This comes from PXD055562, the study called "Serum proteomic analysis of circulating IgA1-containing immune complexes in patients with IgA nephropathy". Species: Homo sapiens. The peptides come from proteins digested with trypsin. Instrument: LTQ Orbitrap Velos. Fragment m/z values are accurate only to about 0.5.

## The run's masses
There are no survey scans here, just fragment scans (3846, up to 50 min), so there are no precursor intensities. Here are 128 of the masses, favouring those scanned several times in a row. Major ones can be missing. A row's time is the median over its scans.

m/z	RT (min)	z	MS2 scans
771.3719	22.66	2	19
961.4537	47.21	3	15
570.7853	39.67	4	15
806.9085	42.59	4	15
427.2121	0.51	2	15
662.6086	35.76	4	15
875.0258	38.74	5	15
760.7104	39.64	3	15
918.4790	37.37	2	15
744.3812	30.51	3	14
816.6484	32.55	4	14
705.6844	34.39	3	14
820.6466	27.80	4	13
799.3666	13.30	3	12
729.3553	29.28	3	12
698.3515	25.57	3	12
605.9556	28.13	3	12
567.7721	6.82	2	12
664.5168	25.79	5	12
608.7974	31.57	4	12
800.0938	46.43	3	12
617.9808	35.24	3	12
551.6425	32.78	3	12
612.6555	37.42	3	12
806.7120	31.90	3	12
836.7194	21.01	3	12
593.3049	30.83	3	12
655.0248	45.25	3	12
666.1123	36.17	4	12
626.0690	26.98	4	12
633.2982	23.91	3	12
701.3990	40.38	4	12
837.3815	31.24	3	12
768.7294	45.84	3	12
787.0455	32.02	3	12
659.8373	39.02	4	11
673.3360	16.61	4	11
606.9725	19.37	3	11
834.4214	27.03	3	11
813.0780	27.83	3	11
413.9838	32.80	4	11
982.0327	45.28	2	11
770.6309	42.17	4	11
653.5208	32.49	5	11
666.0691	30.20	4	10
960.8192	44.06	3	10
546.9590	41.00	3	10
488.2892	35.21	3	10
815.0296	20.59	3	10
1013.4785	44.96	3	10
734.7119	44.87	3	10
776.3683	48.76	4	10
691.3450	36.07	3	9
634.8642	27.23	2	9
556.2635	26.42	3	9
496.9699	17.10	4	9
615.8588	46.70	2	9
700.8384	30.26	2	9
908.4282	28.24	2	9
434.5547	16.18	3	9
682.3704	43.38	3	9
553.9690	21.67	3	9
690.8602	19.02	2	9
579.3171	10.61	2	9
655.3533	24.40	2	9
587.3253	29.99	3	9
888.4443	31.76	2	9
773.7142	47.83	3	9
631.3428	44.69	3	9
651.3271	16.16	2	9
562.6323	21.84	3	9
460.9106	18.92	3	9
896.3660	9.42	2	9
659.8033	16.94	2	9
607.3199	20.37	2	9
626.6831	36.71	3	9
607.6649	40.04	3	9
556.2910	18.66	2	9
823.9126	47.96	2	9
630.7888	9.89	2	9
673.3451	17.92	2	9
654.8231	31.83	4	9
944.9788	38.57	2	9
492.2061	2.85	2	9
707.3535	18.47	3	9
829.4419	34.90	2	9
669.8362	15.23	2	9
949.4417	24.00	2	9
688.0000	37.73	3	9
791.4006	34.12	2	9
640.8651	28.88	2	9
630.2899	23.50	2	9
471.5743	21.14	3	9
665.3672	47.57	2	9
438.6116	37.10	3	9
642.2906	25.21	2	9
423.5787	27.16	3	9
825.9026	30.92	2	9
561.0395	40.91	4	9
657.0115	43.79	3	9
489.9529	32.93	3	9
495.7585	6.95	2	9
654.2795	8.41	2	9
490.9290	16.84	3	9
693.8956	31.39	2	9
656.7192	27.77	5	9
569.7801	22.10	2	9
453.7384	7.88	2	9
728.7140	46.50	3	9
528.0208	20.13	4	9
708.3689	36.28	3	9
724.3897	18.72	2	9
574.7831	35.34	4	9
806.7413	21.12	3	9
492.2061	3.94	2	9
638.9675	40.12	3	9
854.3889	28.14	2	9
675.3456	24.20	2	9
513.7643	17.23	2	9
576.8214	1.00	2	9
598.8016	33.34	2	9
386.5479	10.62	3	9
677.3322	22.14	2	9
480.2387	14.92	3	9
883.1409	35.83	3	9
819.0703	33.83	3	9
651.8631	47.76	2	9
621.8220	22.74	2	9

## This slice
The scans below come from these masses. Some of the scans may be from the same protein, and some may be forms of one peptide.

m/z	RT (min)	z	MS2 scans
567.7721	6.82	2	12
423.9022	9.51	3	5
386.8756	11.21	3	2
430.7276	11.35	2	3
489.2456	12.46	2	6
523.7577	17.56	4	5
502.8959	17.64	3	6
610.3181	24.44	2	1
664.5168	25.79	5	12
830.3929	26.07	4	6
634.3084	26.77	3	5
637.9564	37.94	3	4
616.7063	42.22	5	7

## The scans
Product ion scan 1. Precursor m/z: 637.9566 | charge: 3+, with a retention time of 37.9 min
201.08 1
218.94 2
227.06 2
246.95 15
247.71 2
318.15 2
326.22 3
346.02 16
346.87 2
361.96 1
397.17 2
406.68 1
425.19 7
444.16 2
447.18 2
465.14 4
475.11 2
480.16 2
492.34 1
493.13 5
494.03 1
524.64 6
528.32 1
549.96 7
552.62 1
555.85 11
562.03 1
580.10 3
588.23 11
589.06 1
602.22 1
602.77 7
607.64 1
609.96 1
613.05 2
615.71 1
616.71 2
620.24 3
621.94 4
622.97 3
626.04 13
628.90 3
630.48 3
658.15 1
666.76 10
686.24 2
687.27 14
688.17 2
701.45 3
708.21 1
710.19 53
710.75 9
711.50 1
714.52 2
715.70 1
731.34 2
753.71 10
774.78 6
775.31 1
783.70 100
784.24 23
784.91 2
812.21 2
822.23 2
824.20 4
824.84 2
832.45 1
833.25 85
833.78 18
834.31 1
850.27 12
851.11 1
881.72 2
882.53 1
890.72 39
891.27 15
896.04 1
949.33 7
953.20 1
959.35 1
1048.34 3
Rank 1: MDVFSQNMFCAGHPSLK, almost certain
Marked peaks: y4 444.16, y8 812.21, y13^2 710.19, y14^2 784.24, y15^2 833.25, y15^3 555.85, y16^2 890.72, b2 246.95, b3 346.02, b4 493.13, b5 580.10, y6-H2O 620.24, b4-H2O 475.11, a2 218.94, a3 318.15, a4 465.14, y12^2 or b12^2 666.76, b4+i 494.03

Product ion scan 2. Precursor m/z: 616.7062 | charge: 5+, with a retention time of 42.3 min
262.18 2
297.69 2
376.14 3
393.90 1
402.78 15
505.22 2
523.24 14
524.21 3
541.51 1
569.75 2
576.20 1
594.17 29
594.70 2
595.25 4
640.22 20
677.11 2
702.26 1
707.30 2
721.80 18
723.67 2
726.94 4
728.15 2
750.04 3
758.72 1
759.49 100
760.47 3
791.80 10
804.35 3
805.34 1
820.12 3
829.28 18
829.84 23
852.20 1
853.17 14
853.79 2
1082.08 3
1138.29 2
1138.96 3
Rank 1: VAAEDWKKGDTFSCMVGHEALPLAFTQK, highly likely
Marked peaks: y3 376.14, y4 523.24, y5 594.17, y5^2 297.69, y6 707.30, y7 804.35, y7^2 402.78, b20^2 1082.08, b20^3 721.80, b21^2 1138.96, b21^3 759.49, b22^3 791.80, b23^3 829.28, b24^3 853.17, y4+i 524.21, y7+i 805.34

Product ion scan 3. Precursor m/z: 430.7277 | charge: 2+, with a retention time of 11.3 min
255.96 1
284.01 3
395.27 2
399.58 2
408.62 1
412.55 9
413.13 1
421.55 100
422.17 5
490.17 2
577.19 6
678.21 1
Rank 1: SSTLTSHK, highly likely
Marked peaks: y2 284.01, b5 490.17, b6 577.19, parent-H2O^2 421.55

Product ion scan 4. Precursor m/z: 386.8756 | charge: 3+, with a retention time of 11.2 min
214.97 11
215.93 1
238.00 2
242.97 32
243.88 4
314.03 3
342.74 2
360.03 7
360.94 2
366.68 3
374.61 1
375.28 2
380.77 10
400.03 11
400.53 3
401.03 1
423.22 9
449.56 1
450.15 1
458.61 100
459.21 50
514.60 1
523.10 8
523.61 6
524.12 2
Rank 1: ELASENINLR, highly likely
Marked peaks: y7^2 423.22, y8^2 458.61, b2 242.97, b3 314.03, a2 214.97, parent-H2O^3 380.77

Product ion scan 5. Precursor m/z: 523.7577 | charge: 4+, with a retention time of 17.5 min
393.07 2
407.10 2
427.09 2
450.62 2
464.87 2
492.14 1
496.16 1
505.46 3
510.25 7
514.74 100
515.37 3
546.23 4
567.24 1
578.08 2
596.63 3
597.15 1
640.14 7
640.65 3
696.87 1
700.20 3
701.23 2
Rank 1: KGNVATEISTERDLGQCDR, highly likely
Marked peaks: y3 393.07, y9^2 546.23, y10^2 596.63, b7 700.20, b8^2 407.10, b9^2 450.62

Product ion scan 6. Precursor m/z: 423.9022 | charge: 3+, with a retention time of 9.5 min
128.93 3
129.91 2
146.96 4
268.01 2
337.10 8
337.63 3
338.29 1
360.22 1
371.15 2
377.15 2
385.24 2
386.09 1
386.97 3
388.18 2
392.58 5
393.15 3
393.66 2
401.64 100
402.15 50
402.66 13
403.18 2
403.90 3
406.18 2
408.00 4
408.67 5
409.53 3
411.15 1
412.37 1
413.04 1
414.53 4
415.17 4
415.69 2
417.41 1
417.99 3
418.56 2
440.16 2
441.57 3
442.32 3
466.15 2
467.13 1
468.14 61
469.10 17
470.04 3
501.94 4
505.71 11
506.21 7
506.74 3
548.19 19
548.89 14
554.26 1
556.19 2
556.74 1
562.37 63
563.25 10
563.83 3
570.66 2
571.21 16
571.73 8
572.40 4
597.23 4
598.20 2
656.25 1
Rank 1: QGADPQREKLK, about even / KGDKAPGGGGANLK, less likely
The fragments do not clearly separate these candidates.
Marked peaks (best match): y1 146.96, y5^2 337.10, y6^2 401.64, y10^2 571.21, b6 597.23, b7^2 377.15, b9^2 505.71, b10^2 562.37, b6+i 598.20

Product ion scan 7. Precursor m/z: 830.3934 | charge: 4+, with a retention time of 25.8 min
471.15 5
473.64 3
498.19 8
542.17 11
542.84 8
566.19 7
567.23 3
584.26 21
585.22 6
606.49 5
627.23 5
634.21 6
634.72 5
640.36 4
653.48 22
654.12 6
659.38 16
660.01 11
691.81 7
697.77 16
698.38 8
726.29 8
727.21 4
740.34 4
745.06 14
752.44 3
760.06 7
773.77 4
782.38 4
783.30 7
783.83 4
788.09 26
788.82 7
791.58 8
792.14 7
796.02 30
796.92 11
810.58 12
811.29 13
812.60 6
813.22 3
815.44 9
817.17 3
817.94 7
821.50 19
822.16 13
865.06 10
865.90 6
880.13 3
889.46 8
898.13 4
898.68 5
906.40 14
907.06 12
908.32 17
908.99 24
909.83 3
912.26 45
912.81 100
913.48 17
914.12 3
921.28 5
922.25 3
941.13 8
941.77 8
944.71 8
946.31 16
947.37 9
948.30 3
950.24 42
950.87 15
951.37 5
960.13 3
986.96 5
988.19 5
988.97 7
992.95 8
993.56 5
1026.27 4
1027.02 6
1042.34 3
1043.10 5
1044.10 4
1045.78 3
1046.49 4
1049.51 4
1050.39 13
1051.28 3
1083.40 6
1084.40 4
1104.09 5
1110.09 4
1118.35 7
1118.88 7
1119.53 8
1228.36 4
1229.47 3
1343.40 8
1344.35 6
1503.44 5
Rank 1: AVGDKLPECEADDGCPKPPEIAHGYVEHSVR, almost certain
Marked peaks: y4 498.19, y5 627.23, y6 726.29, y7 889.46, y8 946.31, y9^2 542.17, y14^2 796.02, y16^2 908.32, y17^2 960.13, y18^3 659.38, y19^3 697.77, y25^3 912.81, y26^3 950.24, y27^3 992.95, y29^3 1050.39, b5 471.15, b6 584.26, b8 810.58, b10 1042.34, b13 1343.40, b15^2 752.44, b17^2 865.06, b27^3 941.13, a7 or y18-H2O^3 653.48, b6+i 585.22, y6+i 727.21, y8+i 947.37, b13+i 1344.35

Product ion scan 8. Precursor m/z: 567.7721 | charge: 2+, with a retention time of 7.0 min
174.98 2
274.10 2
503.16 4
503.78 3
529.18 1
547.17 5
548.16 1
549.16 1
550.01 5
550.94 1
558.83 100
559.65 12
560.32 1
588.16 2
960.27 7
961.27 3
Rank 1: ETLEDTRDR, highly likely
Marked peaks: y1 174.98, y4 547.17, y8^2 503.16, b5 588.16, b8 960.27, y4-H2O 529.18, parent-H2O^2 558.83, y4+i 548.16, b8+i 961.27

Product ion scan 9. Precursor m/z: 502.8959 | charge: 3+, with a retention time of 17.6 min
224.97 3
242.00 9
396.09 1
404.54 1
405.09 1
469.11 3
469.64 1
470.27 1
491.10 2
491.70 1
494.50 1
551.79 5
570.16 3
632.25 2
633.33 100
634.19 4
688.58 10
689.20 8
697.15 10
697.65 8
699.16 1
Rank 1: IQYYCHEPYYK, almost certain
Marked peaks: y4 570.16, y8^2 551.79, y9^2 633.33, y10^2 697.15, b2 242.00, b7^2 469.11, b2-NH3 224.97, y10-H2O^2 or y10-NH3^2 688.58

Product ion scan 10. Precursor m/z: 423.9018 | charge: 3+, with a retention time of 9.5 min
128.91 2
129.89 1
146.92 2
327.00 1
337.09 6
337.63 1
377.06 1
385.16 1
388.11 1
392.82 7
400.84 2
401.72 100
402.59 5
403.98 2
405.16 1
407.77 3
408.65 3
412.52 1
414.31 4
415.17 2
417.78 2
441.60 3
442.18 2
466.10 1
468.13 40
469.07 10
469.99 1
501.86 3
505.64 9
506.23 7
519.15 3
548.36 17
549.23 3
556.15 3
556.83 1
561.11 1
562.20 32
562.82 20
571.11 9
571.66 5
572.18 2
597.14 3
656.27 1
Rank 1: QGADPQREKLK, almost certain
Marked peaks: y1 146.92, y5^2 337.09, y6^2 401.72, y10^2 571.11, b6 597.14, b8^2 441.60, b9^2 505.64, b10^2 562.20

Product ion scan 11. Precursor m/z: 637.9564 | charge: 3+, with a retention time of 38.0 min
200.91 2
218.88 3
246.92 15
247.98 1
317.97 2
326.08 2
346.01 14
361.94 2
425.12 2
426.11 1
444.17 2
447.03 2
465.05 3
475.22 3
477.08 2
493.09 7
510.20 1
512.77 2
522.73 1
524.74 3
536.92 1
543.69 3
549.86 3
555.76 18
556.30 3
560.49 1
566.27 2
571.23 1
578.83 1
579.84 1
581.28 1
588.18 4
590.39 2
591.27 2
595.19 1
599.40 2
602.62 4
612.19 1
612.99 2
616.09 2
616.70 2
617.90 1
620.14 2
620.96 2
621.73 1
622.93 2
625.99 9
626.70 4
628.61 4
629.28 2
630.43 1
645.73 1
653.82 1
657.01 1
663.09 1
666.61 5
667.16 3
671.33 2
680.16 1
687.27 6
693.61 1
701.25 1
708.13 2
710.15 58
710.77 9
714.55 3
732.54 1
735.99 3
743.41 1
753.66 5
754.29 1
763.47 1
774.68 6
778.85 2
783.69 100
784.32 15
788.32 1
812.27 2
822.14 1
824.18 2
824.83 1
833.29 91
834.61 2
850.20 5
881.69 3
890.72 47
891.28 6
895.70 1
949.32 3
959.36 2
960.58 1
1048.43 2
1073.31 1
The same precursor as scan 1 and at about the same time. Recurring here: that scan's b4, y4, y8, y13^2, y14^2, y15^2, y15^3 and y16^2.
Rank 1: MDVFSQNMFCAGHPSLK, almost certain
Marked peaks: y4 444.17, y8 812.27, y13^2 710.15, y14^2 784.32, y15^2 833.29, y15^3 555.76, y16^2 890.72, b2 246.92, b3 346.01, b4 493.09, b11-H2O^2 628.61, a2 218.88, a3 317.97

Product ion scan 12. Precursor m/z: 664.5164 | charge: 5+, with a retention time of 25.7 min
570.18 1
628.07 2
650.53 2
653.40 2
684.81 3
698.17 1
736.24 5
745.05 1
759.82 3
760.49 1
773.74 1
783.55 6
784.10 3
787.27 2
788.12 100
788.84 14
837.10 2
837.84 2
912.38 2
Rank 1: AVGDKLPECEADDGCPKPPEIAHGYVEHSVR, about even
Marked peaks: y20^3 736.24, y21^3 759.82, b20^3 684.81

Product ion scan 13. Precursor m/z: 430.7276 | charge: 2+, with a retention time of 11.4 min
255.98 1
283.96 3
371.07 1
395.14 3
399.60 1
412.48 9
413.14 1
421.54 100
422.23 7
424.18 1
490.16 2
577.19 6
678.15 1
The same precursor as scan 3 and at about the same time. The peaks in common include that scan's b5, b6 and y2.
Rank 1: SSTLTSHK, highly likely
Marked peaks: y2 283.96, b5 490.16, b6 577.19, parent-H2O^2 421.54

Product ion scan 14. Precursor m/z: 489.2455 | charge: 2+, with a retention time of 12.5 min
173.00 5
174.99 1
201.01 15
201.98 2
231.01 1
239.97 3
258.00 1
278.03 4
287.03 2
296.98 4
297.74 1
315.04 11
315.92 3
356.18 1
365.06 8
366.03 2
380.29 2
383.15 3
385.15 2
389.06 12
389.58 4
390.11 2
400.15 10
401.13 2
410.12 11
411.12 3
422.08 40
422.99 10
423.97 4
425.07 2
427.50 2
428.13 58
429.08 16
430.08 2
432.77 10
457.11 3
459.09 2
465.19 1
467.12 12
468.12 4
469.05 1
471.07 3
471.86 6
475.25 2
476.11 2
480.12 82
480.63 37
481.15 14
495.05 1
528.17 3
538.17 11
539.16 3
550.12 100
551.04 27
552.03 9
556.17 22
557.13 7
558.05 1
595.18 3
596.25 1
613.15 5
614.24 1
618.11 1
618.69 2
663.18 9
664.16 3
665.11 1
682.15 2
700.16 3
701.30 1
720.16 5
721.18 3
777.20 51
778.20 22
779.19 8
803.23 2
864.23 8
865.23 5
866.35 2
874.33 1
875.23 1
Rank 1: LSGGLGAGSCR, almost certain
Marked peaks: y2 278.03, y3 365.06, y4 422.08, y6 550.12, y7 663.18, y8 720.16, y9 777.20, y9^2 389.06, y10 864.23, y10^2 432.77, b2 201.01, b4 315.04, b5 428.13, b7 556.17, b8 613.15, b9 700.16, b10 803.23, b3-H2O 239.97, b4-H2O 296.98, b5-H2O 410.12, b6-H2O 467.12, b7-H2O 538.17, b8-H2O 595.18, a2 173.00, a4 287.03, a5 400.15, a7 528.17, parent-H2O^2 480.12, y3+i 366.03, b5-H2O+i 411.12, y4+i 422.99, b5+i 429.08, b6-H2O+i 468.12, b7-H2O+i 539.16, y6+i 551.04, b7+i 557.13, b8-H2O+i 596.25, b8+i 614.24, y7+i 664.16, b9+i 701.30, y8+i 721.18, y9+i 778.20, y10+i 865.23

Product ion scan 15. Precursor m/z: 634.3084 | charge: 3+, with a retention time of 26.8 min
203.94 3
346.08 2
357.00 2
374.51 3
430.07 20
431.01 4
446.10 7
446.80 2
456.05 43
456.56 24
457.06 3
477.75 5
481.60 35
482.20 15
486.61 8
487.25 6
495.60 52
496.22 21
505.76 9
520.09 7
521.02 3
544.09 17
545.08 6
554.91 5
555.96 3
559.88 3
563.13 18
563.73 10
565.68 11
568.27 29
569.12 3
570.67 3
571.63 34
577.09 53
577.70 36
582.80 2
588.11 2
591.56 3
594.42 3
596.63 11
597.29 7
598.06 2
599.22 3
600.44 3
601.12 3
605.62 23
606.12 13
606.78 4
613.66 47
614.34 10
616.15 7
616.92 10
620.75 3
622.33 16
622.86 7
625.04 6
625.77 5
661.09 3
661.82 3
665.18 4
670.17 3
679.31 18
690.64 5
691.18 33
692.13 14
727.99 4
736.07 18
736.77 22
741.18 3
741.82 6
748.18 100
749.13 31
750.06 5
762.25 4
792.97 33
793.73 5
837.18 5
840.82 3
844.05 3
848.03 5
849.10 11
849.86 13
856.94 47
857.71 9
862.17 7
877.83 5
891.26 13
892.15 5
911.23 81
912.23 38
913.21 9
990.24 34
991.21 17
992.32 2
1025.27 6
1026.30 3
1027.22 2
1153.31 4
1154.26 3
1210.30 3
Rank 1: TSQCTLKEVYGFNPEGK, almost certain
Marked peaks: y2 203.94, y4 430.07, y5 544.09, y6 691.18, y7 748.18, y8 911.23, y8^2 456.05, y9^2 505.76, y14^2 792.97, y15^2 856.94, y15^3 571.63, b7 762.25, b8 891.26, b8^2 446.10, b9 990.24, b9^2 495.60, b10 1153.31, b10^2 577.09, b11^2 605.62, b12^2 679.31, b13^2 736.77, b15^2 849.86, b16^2 877.83, b6-H2O 616.15, b9-H2O^2 486.61, b10-H2O^2 568.27, b11-H2O^2 596.63, y4+i 431.01, y5+i 545.08, y6+i 692.13, y7+i 749.13, b8+i 892.15, y8+i 912.23, b9+i 991.21, b10+i 1154.26

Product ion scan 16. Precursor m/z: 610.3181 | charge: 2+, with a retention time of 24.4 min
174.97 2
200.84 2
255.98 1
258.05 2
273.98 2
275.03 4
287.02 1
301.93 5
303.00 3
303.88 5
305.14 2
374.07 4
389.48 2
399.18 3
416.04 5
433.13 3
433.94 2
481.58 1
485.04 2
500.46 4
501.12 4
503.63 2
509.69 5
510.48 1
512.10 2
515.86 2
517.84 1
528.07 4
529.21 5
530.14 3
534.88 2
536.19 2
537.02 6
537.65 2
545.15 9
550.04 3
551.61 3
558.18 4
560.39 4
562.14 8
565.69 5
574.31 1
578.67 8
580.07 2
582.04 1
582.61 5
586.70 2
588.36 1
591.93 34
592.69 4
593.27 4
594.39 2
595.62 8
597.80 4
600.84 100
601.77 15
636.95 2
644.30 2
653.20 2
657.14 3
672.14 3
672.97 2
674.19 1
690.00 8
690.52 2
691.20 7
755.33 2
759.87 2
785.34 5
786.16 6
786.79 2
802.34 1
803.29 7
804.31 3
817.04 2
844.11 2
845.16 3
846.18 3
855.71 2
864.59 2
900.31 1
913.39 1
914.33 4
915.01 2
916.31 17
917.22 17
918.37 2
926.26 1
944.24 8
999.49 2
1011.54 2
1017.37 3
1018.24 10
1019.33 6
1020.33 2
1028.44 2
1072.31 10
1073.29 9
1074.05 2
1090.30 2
Rank 1: ESSKENELRK, highly likely
Marked peaks: y2 303.00, y3 416.04, y4 545.15, y7 916.31, b3 303.88, y3-NH3 399.18, y9-H2O 1072.31, b6-H2O 657.14, b7-H2O 786.16, parent-H2O^2 600.84

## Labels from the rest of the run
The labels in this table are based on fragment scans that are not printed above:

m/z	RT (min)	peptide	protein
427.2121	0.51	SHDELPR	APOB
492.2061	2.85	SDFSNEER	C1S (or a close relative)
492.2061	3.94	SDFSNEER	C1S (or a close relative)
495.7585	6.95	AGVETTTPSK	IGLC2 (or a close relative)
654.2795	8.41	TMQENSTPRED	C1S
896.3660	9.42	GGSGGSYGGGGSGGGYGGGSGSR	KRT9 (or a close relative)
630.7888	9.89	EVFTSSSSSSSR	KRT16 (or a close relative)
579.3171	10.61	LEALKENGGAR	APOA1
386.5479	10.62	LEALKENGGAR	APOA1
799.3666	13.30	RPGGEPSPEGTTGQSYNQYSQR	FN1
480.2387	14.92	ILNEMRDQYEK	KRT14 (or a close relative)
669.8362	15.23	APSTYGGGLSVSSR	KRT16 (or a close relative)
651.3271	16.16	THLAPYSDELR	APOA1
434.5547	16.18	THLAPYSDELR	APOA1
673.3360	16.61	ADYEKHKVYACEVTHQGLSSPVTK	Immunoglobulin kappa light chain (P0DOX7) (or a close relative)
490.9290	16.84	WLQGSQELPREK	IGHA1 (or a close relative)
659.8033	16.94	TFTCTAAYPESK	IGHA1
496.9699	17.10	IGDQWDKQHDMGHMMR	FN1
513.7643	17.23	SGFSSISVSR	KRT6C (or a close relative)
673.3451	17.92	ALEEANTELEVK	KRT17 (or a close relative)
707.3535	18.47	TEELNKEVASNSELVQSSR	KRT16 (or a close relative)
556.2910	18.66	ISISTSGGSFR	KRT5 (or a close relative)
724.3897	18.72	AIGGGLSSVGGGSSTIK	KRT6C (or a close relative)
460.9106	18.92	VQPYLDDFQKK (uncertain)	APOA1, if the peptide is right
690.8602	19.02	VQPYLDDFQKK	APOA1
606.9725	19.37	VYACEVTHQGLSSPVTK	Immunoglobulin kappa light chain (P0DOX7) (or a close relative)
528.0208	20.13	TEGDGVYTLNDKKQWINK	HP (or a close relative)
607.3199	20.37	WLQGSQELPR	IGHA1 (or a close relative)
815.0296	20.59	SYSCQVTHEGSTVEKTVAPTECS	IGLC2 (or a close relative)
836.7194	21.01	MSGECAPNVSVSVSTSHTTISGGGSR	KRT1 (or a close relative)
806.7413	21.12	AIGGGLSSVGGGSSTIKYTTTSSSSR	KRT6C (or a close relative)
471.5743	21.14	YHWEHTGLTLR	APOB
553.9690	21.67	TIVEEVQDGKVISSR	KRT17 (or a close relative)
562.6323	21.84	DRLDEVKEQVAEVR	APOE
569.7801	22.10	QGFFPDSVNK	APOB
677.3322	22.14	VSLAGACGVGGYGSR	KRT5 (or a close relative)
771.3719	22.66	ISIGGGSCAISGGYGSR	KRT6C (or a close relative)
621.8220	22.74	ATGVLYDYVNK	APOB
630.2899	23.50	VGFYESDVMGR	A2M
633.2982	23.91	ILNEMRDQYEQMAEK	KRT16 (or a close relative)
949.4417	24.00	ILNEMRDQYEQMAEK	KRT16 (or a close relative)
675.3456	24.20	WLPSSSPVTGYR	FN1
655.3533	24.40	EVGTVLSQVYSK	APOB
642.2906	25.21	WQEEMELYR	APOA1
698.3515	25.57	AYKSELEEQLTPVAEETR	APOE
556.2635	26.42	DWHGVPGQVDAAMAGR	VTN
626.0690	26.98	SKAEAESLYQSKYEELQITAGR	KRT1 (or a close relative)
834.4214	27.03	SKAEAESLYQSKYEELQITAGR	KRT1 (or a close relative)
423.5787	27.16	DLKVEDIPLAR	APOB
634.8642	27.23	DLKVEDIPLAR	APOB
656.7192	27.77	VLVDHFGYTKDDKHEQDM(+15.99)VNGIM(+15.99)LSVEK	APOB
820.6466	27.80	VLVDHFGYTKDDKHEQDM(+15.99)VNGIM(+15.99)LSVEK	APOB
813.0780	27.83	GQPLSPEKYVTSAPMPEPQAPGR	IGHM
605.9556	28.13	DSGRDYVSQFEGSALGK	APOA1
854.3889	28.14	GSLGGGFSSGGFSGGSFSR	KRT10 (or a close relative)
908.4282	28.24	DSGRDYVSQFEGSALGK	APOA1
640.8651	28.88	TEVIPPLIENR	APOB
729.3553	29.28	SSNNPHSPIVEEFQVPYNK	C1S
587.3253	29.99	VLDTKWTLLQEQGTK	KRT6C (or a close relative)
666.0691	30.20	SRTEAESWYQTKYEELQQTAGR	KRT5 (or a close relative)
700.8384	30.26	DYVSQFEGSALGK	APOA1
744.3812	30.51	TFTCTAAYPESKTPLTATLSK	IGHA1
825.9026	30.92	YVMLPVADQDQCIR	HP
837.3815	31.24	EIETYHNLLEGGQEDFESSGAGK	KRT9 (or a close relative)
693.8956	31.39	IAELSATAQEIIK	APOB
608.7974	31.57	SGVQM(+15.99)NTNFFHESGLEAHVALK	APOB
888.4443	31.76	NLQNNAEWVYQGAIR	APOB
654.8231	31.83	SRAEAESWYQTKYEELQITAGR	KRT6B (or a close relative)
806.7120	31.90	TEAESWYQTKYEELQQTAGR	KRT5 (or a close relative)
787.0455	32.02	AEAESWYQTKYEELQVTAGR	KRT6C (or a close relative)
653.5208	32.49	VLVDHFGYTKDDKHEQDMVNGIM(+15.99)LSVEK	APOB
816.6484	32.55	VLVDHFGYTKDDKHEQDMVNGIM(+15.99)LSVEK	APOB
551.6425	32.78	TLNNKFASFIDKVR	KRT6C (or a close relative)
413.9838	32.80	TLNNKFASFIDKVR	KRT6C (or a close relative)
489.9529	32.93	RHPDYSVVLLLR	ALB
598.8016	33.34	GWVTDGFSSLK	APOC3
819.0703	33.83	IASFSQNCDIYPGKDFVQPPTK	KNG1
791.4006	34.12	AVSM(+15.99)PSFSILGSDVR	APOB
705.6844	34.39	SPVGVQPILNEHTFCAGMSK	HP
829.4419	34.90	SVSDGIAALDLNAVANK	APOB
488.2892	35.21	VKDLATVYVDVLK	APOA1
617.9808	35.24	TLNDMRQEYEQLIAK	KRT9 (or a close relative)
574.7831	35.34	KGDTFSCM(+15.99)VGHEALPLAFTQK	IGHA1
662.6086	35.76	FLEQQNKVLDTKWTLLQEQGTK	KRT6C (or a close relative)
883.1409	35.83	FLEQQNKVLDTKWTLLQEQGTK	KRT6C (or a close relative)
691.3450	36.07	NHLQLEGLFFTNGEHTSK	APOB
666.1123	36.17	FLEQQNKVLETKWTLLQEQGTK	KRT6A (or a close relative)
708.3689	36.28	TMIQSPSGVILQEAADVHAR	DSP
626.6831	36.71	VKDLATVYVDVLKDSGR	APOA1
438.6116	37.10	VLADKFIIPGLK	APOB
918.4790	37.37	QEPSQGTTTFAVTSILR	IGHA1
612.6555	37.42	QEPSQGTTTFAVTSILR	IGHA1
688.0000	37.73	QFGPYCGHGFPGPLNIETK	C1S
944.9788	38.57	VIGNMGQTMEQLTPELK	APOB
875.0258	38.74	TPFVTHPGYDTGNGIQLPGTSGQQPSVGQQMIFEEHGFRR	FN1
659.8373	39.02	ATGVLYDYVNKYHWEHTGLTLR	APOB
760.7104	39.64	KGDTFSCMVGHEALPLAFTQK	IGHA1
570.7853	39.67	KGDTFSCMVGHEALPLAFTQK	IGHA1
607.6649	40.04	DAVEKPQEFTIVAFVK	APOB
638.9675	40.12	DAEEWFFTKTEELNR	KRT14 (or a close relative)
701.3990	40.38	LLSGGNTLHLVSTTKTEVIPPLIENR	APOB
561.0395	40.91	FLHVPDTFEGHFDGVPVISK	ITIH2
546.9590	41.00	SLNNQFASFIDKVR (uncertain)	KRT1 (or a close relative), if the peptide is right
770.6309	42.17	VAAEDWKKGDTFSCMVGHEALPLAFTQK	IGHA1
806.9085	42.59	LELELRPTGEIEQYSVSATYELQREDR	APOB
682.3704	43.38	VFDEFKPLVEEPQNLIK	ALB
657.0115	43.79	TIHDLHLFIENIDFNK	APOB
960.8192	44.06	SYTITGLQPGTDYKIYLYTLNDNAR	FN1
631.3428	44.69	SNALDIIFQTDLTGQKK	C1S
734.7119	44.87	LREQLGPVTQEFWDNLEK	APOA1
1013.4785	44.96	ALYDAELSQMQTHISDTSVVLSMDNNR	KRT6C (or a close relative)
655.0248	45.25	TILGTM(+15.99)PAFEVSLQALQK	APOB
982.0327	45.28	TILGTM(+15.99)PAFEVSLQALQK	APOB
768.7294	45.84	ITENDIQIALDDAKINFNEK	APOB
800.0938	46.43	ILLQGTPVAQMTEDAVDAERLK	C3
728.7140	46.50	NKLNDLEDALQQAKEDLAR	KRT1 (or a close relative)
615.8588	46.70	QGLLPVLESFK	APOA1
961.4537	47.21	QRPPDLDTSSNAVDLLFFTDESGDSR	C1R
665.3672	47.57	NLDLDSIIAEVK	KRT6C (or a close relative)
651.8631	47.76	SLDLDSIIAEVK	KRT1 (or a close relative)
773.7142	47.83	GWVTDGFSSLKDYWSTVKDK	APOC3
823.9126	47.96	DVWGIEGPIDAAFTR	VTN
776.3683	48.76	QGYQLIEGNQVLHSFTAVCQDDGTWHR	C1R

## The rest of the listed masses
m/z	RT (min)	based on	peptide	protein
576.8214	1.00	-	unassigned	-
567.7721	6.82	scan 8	ETLEDTRDR	APOB
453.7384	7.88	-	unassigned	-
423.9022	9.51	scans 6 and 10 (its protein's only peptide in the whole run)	QGADPQREKLK	LLGL1 (rests on one peptide)
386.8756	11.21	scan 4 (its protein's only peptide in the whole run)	ELASENINLR	PHLDB2 (rests on one peptide)
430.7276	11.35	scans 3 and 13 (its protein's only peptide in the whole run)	SSTLTSHK	ZNF429 (rests on one peptide)
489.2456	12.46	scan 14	LSGGLGAGSCR	KRT17 (or a close relative)
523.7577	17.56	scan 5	KGNVATEISTERDLGQCDR	APOB
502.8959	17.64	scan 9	IQYYCHEPYYK	C1R
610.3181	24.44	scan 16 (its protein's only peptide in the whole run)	ESSKENELRK	CDKL3 (rests on one peptide)
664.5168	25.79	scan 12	AVGDKLPECEADDGCPKPPEIAHGYVEHSVR (uncertain)	HP, if the peptide is right
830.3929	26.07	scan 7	AVGDKLPECEADDGCPKPPEIAHGYVEHSVR	HP
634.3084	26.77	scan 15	TSQCTLKEVYGFNPEGK	APOB
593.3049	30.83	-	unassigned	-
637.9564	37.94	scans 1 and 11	MDVFSQNMFCAGHPSLK	C1R
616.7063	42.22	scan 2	VAAEDWKKGDTFSCMVGHEALPLAFTQK	IGHA1

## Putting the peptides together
- Scans 1, 9 and 11: 2 peptides of Complement C1r subcomponent (C1R, P00736). These scans cover residues 402-412 and 630-646 of its 705 residues.
- Scans 5, 8 and 15: 3 peptides of Apolipoprotein B-100 (APOB, P04114). These scans cover residues 94-110, 196-214 and 2514-2522 of its 4563 residues.